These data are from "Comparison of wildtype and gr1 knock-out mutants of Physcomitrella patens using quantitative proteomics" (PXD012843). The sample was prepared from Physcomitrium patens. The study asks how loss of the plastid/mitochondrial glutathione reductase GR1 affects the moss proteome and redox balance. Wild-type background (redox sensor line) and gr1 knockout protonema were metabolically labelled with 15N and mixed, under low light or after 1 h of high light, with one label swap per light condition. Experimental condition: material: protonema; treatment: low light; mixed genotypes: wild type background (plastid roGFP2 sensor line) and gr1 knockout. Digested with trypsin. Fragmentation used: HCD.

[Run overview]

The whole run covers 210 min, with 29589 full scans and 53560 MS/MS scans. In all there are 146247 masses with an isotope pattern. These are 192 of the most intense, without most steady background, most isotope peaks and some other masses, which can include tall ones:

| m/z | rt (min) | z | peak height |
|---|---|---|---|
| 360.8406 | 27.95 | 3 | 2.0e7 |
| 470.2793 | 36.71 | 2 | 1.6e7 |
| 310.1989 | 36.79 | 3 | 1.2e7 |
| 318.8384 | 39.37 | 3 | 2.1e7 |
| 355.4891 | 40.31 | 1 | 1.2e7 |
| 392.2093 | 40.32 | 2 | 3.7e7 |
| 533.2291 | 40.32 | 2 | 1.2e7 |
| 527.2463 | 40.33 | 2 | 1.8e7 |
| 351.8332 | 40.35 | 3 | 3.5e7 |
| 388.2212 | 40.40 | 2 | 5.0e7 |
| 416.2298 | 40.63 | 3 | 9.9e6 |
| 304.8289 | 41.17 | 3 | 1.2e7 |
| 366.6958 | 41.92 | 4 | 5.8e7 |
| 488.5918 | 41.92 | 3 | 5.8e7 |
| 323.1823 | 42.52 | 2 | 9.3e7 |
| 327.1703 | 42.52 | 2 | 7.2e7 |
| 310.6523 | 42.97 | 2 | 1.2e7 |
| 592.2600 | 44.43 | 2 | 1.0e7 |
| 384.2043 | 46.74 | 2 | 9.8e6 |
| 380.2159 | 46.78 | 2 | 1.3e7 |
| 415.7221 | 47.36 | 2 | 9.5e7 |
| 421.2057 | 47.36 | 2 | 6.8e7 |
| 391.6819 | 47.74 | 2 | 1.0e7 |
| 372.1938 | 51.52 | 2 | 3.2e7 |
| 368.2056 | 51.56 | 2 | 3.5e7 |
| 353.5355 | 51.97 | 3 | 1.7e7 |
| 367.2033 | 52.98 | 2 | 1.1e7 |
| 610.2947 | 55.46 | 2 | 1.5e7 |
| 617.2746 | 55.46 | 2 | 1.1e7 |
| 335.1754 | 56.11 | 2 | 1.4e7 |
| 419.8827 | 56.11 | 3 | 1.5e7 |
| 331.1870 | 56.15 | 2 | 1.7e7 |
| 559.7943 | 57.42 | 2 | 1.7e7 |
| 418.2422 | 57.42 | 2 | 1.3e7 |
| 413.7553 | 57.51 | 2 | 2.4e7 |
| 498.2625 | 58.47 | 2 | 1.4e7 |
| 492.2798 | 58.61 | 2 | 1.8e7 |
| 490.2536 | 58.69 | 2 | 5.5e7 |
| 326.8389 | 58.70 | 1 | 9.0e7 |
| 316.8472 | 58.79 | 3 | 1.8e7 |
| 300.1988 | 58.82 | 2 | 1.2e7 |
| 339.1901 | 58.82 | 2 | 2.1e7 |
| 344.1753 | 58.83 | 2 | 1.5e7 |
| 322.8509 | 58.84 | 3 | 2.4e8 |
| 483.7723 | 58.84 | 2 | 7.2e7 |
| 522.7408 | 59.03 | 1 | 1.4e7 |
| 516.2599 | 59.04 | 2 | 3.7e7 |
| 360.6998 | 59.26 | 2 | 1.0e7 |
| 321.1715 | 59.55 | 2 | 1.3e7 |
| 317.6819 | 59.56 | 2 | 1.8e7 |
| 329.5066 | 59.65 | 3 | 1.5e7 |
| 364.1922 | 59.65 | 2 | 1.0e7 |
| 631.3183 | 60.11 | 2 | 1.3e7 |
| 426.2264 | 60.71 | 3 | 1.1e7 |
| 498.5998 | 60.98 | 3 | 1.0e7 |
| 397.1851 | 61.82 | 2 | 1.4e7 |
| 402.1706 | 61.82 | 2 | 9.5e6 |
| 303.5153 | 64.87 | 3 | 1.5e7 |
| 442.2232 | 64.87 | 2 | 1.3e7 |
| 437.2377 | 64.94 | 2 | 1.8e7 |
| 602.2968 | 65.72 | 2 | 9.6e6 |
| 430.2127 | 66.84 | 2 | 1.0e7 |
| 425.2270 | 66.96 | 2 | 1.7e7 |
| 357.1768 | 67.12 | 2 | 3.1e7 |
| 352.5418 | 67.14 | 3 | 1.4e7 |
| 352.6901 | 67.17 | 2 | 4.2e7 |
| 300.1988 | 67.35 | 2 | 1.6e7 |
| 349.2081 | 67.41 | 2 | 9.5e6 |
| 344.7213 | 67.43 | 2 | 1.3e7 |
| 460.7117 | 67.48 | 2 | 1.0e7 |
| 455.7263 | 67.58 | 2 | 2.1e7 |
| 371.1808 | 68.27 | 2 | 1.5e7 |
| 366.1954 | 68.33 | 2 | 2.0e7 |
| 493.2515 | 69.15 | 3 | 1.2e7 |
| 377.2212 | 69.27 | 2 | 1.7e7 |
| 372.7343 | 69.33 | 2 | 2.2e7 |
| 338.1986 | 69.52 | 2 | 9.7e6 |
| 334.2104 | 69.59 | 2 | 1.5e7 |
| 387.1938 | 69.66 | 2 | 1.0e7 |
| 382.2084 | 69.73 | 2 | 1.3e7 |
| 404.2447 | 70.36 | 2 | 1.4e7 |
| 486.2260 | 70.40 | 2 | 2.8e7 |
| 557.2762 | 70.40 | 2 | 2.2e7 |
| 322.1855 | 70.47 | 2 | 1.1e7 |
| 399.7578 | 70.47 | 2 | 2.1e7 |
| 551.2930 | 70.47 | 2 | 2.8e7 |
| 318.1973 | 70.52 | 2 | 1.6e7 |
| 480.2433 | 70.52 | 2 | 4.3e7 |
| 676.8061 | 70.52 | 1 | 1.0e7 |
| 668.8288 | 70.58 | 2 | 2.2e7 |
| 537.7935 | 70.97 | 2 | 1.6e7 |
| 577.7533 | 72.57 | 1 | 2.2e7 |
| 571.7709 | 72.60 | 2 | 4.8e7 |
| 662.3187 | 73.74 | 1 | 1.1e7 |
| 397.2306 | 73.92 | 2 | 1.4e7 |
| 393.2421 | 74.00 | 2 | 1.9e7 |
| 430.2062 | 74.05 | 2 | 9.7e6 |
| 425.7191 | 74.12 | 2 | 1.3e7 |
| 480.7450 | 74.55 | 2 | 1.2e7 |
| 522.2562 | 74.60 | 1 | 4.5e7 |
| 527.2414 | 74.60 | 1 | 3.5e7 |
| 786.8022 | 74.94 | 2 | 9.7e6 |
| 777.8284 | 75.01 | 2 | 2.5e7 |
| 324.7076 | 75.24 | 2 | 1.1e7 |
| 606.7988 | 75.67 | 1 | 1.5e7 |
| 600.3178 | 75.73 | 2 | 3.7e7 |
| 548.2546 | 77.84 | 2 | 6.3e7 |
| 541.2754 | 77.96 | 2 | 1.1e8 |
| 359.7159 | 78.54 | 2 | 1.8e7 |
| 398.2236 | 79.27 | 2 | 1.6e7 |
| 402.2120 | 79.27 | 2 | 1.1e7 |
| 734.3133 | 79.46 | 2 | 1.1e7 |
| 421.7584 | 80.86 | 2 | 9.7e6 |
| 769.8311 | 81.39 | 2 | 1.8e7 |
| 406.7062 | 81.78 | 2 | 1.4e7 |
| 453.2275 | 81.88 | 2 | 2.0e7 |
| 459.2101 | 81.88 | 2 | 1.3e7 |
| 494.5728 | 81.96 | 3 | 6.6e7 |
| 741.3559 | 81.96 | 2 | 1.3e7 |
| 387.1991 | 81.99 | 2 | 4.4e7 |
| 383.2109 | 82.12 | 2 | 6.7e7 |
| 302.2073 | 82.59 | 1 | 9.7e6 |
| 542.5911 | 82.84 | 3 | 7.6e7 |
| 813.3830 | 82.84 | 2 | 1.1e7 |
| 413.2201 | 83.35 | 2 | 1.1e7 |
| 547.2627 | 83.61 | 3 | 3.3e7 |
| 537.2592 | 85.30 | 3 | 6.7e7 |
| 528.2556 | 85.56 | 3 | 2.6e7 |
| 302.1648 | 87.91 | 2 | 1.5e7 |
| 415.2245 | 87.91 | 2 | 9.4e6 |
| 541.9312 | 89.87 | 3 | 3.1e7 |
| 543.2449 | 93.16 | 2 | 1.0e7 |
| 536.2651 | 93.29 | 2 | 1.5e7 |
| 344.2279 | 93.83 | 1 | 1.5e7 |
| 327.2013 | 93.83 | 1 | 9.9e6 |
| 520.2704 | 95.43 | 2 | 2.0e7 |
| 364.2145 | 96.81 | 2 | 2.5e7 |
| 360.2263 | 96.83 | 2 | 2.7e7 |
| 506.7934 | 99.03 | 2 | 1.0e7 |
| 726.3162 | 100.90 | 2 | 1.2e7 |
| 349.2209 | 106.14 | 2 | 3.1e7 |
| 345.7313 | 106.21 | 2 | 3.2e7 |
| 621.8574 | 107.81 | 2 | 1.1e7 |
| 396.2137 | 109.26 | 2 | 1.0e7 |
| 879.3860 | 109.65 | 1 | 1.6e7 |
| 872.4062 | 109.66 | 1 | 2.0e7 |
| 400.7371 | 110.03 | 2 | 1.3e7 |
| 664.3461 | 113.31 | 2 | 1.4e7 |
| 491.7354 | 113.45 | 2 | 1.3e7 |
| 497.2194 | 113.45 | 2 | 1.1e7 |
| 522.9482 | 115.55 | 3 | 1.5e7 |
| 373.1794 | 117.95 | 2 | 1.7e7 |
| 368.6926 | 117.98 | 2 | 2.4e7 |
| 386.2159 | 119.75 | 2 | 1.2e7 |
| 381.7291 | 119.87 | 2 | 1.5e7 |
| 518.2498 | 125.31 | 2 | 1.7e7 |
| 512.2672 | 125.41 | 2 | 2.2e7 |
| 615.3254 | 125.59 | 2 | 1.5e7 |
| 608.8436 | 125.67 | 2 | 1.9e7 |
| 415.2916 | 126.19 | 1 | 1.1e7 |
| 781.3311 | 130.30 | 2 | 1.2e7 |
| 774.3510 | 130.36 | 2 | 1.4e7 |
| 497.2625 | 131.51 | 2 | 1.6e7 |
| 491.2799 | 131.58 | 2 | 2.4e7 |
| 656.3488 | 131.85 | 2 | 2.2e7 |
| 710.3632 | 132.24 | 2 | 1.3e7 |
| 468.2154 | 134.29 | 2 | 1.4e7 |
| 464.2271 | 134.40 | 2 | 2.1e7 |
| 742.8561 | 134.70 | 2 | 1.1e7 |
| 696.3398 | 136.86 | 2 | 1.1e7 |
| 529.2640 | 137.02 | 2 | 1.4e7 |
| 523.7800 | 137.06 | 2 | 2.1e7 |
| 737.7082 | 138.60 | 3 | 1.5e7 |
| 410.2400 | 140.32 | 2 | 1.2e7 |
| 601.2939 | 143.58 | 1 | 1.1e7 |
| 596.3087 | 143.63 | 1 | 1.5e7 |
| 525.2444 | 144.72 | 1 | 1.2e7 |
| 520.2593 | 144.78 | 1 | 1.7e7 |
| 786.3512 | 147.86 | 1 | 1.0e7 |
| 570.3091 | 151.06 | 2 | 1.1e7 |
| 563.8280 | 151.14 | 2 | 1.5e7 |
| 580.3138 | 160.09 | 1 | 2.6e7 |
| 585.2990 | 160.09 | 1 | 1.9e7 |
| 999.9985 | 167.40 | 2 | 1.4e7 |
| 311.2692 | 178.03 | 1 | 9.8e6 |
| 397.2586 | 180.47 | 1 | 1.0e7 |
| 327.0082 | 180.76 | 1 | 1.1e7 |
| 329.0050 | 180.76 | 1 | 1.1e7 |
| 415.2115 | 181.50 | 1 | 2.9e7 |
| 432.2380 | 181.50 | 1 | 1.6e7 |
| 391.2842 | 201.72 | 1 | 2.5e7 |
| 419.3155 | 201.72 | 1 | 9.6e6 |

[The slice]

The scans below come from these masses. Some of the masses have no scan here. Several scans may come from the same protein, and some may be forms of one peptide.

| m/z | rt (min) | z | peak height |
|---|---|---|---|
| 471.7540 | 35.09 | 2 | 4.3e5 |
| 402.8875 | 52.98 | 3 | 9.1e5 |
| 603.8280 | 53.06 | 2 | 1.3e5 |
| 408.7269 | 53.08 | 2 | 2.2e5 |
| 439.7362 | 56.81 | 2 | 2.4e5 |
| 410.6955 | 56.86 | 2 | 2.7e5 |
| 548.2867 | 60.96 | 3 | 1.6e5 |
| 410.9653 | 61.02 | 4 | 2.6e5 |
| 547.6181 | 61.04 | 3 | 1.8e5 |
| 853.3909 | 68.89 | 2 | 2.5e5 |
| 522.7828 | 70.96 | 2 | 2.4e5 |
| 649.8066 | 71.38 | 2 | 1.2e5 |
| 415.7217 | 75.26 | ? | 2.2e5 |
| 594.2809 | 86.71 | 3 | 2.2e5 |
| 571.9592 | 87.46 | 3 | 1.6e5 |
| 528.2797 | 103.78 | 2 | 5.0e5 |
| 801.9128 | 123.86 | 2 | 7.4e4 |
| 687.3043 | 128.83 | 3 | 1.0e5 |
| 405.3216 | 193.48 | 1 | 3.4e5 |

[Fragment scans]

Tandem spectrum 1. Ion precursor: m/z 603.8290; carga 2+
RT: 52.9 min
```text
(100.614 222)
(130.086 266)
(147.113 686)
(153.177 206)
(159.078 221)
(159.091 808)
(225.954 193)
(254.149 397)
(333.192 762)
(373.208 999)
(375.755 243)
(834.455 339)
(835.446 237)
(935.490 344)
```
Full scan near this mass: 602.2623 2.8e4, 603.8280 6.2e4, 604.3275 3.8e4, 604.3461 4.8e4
Peptide candidates:
1) SALGTHAPVPEK (highly likely, 90%)
From: Uncharacterized protein (LOC112281367, A9SPX3)
Peak assignments: 130.086 y1-NH3, 147.113 y1, 159.078 b2, 254.149 b3-H2O, 373.208 y3, 834.455 b9, 935.490 y9

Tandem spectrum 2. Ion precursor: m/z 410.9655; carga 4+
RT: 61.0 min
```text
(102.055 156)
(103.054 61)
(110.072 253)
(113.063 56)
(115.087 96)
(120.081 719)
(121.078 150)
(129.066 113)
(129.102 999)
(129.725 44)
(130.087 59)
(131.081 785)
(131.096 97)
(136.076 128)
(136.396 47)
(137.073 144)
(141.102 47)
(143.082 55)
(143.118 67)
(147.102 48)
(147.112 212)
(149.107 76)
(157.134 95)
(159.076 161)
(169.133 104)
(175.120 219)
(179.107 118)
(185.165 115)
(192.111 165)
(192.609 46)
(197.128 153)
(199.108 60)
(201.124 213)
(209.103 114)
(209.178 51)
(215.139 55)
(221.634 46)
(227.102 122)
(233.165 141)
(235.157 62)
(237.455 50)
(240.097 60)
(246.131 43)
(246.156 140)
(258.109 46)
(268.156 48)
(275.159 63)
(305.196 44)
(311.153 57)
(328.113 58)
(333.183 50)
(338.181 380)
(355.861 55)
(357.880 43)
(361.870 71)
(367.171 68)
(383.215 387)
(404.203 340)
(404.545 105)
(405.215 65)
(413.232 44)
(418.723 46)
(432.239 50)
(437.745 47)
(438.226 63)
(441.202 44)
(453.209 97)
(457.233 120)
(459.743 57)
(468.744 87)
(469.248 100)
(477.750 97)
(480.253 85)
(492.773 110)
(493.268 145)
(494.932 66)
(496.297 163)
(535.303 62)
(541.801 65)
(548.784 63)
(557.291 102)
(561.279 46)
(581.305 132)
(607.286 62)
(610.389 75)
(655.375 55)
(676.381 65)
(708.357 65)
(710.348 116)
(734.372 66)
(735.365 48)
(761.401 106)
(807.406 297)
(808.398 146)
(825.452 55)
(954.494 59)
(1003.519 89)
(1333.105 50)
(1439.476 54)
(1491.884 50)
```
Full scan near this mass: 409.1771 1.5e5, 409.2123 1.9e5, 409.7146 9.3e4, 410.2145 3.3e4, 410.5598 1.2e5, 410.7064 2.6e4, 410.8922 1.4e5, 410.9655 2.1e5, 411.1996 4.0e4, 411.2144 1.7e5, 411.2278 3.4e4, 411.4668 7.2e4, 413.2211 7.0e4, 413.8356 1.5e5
Compared with scan 1, this peptide measures about 434.19 Da heavier. The peaks in common include scan 1's b2. Moved by the same mass: that scan's y1 to 581.305 (y4 here), y3 to 807.406 (y6 here).
Peptide candidates:
1) SALGTHAPVPEKDYR (almost certain, 99%)
From: Uncharacterized protein (LOC112281367, A9SPX3)
Peak assignments: 102.055 immonium E, 110.072 immonium H, 131.081 a2, 136.076 immonium Y, 159.076 b2, 175.120 y1, 237.455 y5+++, 338.181 y2, 367.171 int GTHA, 404.203 y6++, 404.545 y10+++, 438.226 y11+++, 453.209 y3, 457.233 y12+++, 494.932 y13+++, 581.305 y4, 710.348 y5, 807.406 y6, 1003.519 y8

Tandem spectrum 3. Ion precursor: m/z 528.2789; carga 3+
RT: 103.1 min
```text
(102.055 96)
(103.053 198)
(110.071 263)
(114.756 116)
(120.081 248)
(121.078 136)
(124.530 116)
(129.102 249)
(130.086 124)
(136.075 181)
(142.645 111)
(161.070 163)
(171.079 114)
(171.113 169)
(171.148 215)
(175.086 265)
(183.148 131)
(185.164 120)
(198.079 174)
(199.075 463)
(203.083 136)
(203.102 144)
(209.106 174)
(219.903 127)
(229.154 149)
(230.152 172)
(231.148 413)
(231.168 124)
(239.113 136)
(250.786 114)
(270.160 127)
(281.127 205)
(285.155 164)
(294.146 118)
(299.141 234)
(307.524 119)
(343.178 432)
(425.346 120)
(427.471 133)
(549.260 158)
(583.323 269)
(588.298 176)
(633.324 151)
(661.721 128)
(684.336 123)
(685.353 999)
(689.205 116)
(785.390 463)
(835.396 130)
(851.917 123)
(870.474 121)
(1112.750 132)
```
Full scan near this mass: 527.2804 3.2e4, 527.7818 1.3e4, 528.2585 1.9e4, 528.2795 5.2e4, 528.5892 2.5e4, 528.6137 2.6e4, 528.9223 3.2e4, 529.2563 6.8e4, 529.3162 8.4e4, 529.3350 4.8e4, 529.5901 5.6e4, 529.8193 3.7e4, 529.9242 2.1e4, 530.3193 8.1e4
Peptide candidates: no peptide assigned

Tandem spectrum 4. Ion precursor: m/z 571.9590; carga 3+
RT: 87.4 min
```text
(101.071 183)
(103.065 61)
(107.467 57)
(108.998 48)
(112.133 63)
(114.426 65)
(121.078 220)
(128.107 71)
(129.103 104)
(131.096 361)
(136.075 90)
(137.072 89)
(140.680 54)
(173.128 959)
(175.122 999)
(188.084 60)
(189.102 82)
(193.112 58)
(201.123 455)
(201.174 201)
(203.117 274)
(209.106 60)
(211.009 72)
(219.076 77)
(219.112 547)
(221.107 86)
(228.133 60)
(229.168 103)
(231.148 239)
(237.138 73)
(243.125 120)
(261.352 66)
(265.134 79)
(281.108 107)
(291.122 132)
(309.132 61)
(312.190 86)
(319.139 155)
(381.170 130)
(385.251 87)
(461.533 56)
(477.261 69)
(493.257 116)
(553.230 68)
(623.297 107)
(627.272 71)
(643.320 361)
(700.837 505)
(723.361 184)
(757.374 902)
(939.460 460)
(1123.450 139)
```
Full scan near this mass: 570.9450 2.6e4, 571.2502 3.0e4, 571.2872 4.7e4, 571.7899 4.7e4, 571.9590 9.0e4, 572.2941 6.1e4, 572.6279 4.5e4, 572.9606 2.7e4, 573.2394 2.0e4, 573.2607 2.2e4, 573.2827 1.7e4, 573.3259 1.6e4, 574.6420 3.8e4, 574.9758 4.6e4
Peptide candidates:
1) TVIDC[+57.0215]ATGRPEEPIR (highly likely, 90%)
From: NmrA-like domain-containing protein (LOC112278499, A9T4Q1)
Peak assignments: 173.128 a2, 175.122 y1, 201.123 b2, 385.251 y3, 477.261 y8++, 643.320 y11++, 700.837 y12++, 723.361 y6-NH3, 757.374 y13++

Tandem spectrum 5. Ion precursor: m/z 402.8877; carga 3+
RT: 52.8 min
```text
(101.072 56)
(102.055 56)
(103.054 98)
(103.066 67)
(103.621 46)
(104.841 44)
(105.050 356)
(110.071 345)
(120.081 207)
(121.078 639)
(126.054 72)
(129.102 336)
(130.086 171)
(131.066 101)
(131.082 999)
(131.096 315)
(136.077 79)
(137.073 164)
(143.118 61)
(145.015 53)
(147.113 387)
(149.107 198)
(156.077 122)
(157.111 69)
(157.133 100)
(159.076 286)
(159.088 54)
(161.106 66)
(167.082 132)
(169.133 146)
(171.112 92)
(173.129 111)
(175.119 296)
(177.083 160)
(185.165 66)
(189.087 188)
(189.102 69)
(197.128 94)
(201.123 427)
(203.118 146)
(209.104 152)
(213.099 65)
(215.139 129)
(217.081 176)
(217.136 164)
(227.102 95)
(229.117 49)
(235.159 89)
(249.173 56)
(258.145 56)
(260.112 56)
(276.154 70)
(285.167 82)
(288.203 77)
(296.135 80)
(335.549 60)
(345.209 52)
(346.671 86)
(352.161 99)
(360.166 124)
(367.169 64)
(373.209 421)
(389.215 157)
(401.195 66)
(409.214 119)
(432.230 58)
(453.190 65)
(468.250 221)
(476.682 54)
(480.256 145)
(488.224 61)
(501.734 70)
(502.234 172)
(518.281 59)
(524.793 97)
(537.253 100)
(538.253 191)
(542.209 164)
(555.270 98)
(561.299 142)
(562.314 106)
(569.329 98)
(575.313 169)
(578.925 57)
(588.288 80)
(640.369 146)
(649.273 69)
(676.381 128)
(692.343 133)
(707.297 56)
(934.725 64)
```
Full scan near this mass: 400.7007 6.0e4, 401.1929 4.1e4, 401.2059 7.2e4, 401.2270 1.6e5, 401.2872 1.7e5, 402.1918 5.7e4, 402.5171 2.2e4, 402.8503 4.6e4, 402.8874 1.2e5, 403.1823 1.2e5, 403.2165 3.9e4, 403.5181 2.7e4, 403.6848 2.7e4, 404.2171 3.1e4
Same neutral mass as scan 1, at another charge and at about the same time. The peaks in common include that scan's b2, y1 and y3.
Peptide candidates:
1) SALGTHAPVPEK (almost certain, 99%)
From: Uncharacterized protein (LOC112281367, A9SPX3)
Peak assignments: 102.055 immonium E, 110.071 immonium H, 129.102 y1-H2O, 130.086 y1-NH3, 131.082 a2, 147.113 y1, 159.076 b2, 258.145 y2-H2O, 276.154 y2, 285.167 y5++, 296.135 int GTH, 373.209 y3, 389.215 y7++, 468.250 y9++, 524.793 y10++, 569.329 y5, 640.369 y6

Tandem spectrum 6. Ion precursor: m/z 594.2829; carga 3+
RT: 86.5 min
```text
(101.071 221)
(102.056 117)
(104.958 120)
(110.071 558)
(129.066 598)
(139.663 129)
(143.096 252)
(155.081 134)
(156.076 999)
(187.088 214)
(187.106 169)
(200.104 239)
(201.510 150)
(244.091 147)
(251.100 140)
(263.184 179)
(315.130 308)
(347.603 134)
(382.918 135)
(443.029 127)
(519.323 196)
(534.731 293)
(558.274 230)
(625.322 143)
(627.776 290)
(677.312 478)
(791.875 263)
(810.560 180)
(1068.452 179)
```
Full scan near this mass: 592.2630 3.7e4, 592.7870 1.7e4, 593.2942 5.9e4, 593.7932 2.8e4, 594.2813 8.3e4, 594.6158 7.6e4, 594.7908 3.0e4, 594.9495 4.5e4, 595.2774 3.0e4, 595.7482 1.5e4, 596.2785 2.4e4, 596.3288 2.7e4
Peptide candidates:
1) AGADIVSVHC[+57.0215]ENASTIH (highly likely, 90%)
From: ribulose-phosphate 3-epimerase (LOC112288549, A0A2K1JTH0)
Peak assignments: 101.071 a2, 102.056 immonium E, 110.071 immonium H, 129.066 b2, 156.076 y1, 187.106 int VS, 200.104 b3, 244.091 int EN, 315.130 b4, 534.731 y9++, 627.776 y11++, 677.312 y12++, 1068.452 y9

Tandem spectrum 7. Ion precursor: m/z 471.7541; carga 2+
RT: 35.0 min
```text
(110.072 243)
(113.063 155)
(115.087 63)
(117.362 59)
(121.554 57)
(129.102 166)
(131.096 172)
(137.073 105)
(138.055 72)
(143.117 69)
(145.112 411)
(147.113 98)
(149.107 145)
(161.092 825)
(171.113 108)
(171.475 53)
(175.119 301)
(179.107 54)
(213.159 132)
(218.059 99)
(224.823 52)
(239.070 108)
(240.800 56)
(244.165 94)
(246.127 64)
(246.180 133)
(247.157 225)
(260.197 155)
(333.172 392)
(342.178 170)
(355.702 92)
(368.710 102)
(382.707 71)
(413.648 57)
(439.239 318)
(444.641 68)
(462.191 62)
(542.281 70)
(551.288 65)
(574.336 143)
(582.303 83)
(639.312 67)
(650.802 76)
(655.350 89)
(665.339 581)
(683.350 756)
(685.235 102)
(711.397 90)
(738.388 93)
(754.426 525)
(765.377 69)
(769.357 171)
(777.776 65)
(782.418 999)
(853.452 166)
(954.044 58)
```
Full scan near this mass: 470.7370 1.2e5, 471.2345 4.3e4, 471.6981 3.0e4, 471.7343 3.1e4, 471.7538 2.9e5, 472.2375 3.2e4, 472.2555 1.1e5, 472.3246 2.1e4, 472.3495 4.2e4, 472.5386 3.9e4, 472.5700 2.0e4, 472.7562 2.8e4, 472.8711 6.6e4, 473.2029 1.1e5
Peptide candidates:
1) RPQEATVAA (about even, 55%)
From: ribulose-phosphate 3-epimerase (LOC112288549, A0A2K1JTH0), if the peptide is right
Peak assignments: 143.117 int VA-CO, 161.092 y2, 171.113 int VA, 333.172 b6-H2O++, 342.178 b6++, 382.707 b7-H2O++, 582.303 b5, 655.350 a6, 665.339 b6-H2O, 683.350 b6, 754.426 a7, 782.418 b7, 853.452 b8

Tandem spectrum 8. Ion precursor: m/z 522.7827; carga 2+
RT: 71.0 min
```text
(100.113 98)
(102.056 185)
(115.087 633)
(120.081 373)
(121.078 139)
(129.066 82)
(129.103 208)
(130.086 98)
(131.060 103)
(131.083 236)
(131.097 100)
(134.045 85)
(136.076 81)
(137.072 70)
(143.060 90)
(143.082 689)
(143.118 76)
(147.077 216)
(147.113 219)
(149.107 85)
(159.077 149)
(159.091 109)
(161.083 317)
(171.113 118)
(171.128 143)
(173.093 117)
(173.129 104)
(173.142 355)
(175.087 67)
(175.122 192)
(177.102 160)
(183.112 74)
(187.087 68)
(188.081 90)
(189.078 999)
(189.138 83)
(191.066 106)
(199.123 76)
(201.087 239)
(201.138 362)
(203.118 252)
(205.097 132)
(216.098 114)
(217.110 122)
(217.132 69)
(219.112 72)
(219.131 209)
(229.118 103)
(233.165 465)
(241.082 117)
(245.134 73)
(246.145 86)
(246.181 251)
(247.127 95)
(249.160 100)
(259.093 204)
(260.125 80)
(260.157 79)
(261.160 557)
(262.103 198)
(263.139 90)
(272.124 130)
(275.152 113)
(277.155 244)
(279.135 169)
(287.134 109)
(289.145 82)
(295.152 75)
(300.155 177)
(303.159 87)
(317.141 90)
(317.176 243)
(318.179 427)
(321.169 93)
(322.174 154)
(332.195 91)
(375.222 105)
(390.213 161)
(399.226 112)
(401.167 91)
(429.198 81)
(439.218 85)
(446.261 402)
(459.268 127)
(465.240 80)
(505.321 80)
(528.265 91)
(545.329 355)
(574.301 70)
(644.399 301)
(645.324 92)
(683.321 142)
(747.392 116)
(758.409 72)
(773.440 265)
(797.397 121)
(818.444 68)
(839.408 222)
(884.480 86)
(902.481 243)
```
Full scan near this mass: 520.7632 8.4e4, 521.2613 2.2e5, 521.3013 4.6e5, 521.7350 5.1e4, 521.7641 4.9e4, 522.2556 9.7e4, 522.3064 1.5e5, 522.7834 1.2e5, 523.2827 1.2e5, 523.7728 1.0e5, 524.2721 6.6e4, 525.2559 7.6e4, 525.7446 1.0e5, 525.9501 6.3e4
Peptide candidates:
1) AAEEVVAEVK (almost certain, 99%)
From: Uncharacterized protein (LOC112283477, A0A2K1KGV3)
Peak assignments: 102.056 immonium E, 115.087 a2, 129.103 y1-H2O, 130.086 y1-NH3, 143.082 b2, 147.113 y1, 246.181 y2, 272.124 b3, 300.155 int VAE, 375.222 y3, 399.226 int EVVA, 401.167 b4, 429.198 int AEEV, 446.261 y4, 545.329 y5, 644.399 y6, 773.440 y7, 884.480 y8-H2O, 902.481 y8

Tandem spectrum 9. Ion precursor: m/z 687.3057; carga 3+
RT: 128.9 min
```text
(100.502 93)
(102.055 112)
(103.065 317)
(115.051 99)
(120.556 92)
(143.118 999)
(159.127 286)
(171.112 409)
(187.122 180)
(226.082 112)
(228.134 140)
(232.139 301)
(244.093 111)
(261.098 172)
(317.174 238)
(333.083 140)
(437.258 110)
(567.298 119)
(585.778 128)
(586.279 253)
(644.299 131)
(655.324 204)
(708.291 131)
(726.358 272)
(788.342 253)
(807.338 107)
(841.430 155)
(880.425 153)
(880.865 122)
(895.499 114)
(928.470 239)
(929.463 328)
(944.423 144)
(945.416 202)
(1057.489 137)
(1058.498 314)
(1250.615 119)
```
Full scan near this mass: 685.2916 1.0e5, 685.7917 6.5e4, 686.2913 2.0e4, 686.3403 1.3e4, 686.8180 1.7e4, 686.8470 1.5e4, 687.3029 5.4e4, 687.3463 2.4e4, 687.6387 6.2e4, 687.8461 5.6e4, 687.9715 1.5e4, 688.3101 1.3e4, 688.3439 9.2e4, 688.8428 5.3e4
Peptide candidates:
1) AVENAGC[+57.0215]DWIHVDVM[+15.9949]DGR (highly likely, 90%)
From: ribulose-phosphate 3-epimerase (LOC112288549, A0A2K1JTH0)
Peak assignments: 102.055 immonium E, 143.118 a2, 171.112 b2, 232.139 y2, 333.083 int GC[+57.0215]D, 644.299 y6-CH4SO, 708.291 y6, 788.342 y13++, 880.425 y8-CH4SO, 880.865 y15++, 944.423 y8, 945.416 y16++, 1057.489 y9

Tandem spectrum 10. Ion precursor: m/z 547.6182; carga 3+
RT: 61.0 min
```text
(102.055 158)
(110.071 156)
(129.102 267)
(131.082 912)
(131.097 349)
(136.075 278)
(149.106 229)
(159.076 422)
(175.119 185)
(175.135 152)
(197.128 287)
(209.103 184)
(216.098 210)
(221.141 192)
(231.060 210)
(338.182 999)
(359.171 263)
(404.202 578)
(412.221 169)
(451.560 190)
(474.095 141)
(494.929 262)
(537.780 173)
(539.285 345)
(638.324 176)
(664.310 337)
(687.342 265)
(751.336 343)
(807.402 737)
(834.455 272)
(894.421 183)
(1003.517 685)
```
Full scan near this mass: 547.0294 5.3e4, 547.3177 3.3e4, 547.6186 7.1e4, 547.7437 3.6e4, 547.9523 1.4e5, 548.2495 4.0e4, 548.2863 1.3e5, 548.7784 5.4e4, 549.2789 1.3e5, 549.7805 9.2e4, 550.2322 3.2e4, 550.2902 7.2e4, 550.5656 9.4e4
The same neutral mass as scan 2, in a different charge state and at about the same time. Recurring here: that scan's b2, y1, y2, y6, y6++, y8 and y13+++.
Peptide candidates:
1) SALGTHAPVPEKDYR (highly likely, 90%)
From: Uncharacterized protein (LOC112281367, A9SPX3)
Peak assignments: 102.055 immonium E, 110.071 immonium H, 131.082 a2, 136.075 immonium Y, 159.076 b2, 175.119 y1, 197.128 int PV, 209.103 int HA, 338.182 y2, 404.202 y6++, 412.221 b5-H2O, 494.929 y13+++, 537.780 y9++, 638.324 b7, 807.402 y6, 834.455 b9, 1003.517 y8

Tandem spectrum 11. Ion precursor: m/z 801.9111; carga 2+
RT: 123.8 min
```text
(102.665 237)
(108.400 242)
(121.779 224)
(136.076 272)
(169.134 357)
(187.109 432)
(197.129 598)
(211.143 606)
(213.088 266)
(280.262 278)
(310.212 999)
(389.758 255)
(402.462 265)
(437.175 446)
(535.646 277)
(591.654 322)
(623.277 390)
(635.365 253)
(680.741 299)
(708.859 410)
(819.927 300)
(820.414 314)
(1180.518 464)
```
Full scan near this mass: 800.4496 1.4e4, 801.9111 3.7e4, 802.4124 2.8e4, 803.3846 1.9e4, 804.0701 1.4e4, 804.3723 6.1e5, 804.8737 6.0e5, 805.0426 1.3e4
Peptide candidates:
1) IPVISNVDAAPHSDPA (highly likely, 90%)
From: Malonyl-CoA:ACP transacylase (MAT) domain-containing protein (LOC112273646, A0A7I4C118)
Peak assignments: 187.109 y2, 211.143 b2, 310.212 b3, 437.175 int PHSD, 623.277 y6, 708.859 b14++, 1180.518 y12

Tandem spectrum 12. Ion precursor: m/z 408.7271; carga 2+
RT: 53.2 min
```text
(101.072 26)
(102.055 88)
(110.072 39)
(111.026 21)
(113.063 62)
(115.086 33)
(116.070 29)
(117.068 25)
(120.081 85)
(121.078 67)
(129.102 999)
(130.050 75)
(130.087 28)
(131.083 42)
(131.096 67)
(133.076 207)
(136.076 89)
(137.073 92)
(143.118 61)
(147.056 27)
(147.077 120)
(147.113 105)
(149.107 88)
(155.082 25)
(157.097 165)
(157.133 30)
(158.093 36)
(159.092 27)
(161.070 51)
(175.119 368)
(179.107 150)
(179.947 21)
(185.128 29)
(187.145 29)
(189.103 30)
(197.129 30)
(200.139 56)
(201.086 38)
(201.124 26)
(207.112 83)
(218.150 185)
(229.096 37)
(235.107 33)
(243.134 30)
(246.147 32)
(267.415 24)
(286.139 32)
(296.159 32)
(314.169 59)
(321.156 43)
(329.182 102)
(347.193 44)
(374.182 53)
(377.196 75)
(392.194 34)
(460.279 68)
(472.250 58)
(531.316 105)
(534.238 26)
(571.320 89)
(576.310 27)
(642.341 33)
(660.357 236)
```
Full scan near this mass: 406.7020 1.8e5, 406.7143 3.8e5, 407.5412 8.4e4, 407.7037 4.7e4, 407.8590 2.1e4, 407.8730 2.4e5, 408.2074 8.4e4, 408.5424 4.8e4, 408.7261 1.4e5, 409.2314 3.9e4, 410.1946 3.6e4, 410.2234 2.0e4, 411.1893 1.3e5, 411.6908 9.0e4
Peptide candidates:
1) GVEALEAK (almost certain, 99%)
From: Malonyl-CoA:ACP transacylase (MAT) domain-containing protein (LOC112273646, A0A7I4C118)
Peak assignments: 102.055 immonium E, 129.102 a2, 130.087 y1-NH3, 147.113 y1, 157.097 b2, 157.133 int AL-CO, 185.128 int AL, 200.139 y2-H2O, 201.086 int EA, 201.124 y2-NH3, 218.150 y2, 243.134 int LE, 286.139 b3, 296.159 int EAL-H2O, 314.169 int EAL, 329.182 y3-H2O, 347.193 y3, 460.279 y4, 531.316 y5, 642.341 y6-H2O, 660.357 y6

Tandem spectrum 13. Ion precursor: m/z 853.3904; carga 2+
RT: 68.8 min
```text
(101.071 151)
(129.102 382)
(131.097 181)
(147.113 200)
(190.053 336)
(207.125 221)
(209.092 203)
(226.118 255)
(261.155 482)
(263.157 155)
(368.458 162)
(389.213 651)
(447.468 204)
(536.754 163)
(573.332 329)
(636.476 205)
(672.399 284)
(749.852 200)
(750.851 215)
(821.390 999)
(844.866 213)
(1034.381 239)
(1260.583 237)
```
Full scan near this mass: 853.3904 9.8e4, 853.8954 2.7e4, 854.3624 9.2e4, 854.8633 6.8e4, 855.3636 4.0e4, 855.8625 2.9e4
Peptide candidates:
1) [+42.0106]-M[+15.9949]QQDKDDDVALGANK (almost certain, 99%)
From: Uncharacterized protein (LOC112281367, A9SPX3)
Peak assignments: 101.071 immonium Q, 129.102 y1-H2O, 147.113 y1, 190.053 b1, 261.155 y2, 389.213 y4, 573.332 y6, 672.399 y7, 749.852 y14-H2O++, 821.390 parent-CH4SO++, 844.866 parent-NH3++, 1034.381 b8, 1260.583 y12

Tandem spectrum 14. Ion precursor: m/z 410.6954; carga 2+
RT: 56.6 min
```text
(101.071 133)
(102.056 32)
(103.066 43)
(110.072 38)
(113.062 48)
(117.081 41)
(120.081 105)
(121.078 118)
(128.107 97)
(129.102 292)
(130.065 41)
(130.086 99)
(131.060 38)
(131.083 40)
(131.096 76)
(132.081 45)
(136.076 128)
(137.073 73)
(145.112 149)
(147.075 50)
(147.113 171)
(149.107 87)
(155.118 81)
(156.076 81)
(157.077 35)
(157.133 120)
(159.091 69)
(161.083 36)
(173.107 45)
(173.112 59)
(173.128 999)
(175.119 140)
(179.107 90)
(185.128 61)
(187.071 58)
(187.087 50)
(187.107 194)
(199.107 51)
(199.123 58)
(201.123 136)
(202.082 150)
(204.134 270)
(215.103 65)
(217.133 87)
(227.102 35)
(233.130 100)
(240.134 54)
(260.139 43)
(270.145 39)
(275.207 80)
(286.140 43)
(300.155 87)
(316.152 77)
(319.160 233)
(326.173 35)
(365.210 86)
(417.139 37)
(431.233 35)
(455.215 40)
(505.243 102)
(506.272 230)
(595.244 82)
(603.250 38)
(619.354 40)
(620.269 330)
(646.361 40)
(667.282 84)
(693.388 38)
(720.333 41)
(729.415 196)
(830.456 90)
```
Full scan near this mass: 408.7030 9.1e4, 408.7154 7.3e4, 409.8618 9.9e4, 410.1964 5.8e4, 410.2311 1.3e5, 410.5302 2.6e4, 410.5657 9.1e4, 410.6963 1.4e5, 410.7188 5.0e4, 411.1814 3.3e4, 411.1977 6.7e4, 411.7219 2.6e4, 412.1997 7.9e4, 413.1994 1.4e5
Peptide candidates:
1) TVDWDGK (almost certain, 98%)
From: NmrA-like domain-containing protein (LOC112278499, A9T4Q1)
Peak assignments: 129.102 y1-H2O, 130.086 y1-NH3, 147.113 y1, 159.091 immonium W, 173.128 a2, 187.107 y2-NH3, 201.123 b2, 204.134 y2, 316.152 b3, 319.160 y3, 417.139 int DWD, 505.243 y4, 603.250 y5-NH3, 620.269 y5

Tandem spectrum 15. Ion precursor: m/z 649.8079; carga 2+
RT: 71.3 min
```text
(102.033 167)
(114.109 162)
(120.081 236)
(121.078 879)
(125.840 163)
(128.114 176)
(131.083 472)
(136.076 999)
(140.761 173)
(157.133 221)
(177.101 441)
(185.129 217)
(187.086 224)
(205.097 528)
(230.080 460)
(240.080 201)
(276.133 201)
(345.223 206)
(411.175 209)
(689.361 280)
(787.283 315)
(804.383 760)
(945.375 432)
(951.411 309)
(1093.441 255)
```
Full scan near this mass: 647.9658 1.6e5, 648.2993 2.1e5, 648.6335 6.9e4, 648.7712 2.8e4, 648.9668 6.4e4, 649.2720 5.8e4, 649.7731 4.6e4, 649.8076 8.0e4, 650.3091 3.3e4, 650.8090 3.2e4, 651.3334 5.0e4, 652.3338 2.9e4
Peptide candidates:
1) IAYM[+15.9949]DTQDVAR (almost certain, 99%)
From: NmrA-like domain-containing protein (LOC112278499, A9T4Q1)
Peak assignments: 136.076 immonium Y, 157.133 a2, 185.129 b2, 345.223 y3, 689.361 y6, 804.383 y7, 951.411 y8

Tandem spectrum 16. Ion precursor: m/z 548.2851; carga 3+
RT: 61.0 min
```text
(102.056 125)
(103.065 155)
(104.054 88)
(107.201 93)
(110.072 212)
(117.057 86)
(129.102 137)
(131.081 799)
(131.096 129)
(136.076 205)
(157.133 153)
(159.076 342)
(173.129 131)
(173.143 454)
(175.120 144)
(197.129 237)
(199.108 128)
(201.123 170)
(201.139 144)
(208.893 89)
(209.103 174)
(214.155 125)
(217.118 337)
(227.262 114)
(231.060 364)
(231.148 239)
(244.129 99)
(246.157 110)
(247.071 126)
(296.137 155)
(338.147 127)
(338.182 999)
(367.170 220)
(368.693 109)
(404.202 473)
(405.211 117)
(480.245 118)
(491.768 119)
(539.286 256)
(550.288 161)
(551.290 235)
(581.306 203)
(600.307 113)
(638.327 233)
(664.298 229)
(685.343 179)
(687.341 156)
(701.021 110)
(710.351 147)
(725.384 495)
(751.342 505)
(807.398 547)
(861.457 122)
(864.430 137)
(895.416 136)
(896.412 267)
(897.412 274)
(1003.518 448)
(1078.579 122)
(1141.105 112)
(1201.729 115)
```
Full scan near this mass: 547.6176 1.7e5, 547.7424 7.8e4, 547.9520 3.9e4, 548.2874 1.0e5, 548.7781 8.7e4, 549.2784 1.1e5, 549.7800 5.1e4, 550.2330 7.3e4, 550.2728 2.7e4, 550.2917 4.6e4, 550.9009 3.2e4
Peptide candidates:
1) SALGTHAPVPEKDYR selected as M+2 (almost certain, 99%)
From: Uncharacterized protein (LOC112281367, A9SPX3)
Peak assignments: 102.056 immonium E, 110.072 immonium H, 131.081 a2, 136.076 immonium Y, 159.076 b2, 175.120 y1, 296.137 int GTH, 338.182 y2, 367.170 int GTHA, 404.202 y6++, 581.306 y4, 638.327 b7, 685.343 y12++, 710.351 y5, 807.398 y6, 1003.518 y8

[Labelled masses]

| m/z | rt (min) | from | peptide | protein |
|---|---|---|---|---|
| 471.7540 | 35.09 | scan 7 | RPQEATVAA (uncertain) | ribulose-phosphate 3-epimerase (A0A2K1JTH0), if the peptide is right |
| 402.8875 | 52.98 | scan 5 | SALGTHAPVPEK | Uncharacterized protein (A9SPX3) |
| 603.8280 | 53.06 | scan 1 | SALGTHAPVPEK | Uncharacterized protein (A9SPX3) |
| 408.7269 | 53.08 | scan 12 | GVEALEAK | Malonyl-CoA:ACP transacylase (MAT) domain-containing protein (A0A7I4C118) |
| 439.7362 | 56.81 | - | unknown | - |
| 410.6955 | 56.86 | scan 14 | TVDWDGK | NmrA-like domain-containing protein (A9T4Q1) |
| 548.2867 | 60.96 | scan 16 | SALGTHAPVPEKDYR selected as M+2 | Uncharacterized protein (A9SPX3) |
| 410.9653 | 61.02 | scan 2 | SALGTHAPVPEKDYR | Uncharacterized protein (A9SPX3) |
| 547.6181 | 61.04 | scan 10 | SALGTHAPVPEKDYR | Uncharacterized protein (A9SPX3) |
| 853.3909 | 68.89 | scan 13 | [+42.0106]-M[+15.9949]QQDKDDDVALGANK | Uncharacterized protein (A9SPX3) |
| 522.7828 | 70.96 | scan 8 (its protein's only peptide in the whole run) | AAEEVVAEVK | Uncharacterized protein (A0A2K1KGV3) (rests on one peptide) |
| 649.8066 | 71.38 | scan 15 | IAYM[+15.9949]DTQDVAR | NmrA-like domain-containing protein (A9T4Q1) |
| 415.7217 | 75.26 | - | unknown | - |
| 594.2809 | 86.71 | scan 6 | AGADIVSVHC[+57.0215]ENASTIH | ribulose-phosphate 3-epimerase (A0A2K1JTH0) |
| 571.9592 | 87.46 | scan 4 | TVIDC[+57.0215]ATGRPEEPIR | NmrA-like domain-containing protein (A9T4Q1) |
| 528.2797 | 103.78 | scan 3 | unknown | - |
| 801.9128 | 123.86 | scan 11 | IPVISNVDAAPHSDPA | Malonyl-CoA:ACP transacylase (MAT) domain-containing protein (A0A7I4C118) |
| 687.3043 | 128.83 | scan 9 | AVENAGC[+57.0215]DWIHVDVM[+15.9949]DGR | ribulose-phosphate 3-epimerase (A0A2K1JTH0) |
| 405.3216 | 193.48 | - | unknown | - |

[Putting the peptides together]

- Scans 1, 2, 5, 10, 13 and 16: 3 peptides of Uncharacterized protein (LOC112281367, A9SPX3). These scans cover residues 1-15 and 20-34 of its 289 residues.
- Scans 4, 14 and 15: 3 peptides of NmrA-like domain-containing protein (LOC112278499, A9T4Q1). These scans cover residues 172-193 and 277-287 of its 420 residues.
- Scans 6 and 9: 2 peptides of ribulose-phosphate 3-epimerase (LOC112288549, A0A2K1JTH0). These scans cover residues 82-99 and 141-157 of its 287 residues. Scan 7 may belong here too.
- Scans 11 and 12: 2 peptides of Malonyl-CoA:ACP transacylase (MAT) domain-containing protein (LOC112273646, A0A7I4C118). These scans cover residues 268-275 and 319-334 of its 393 residues.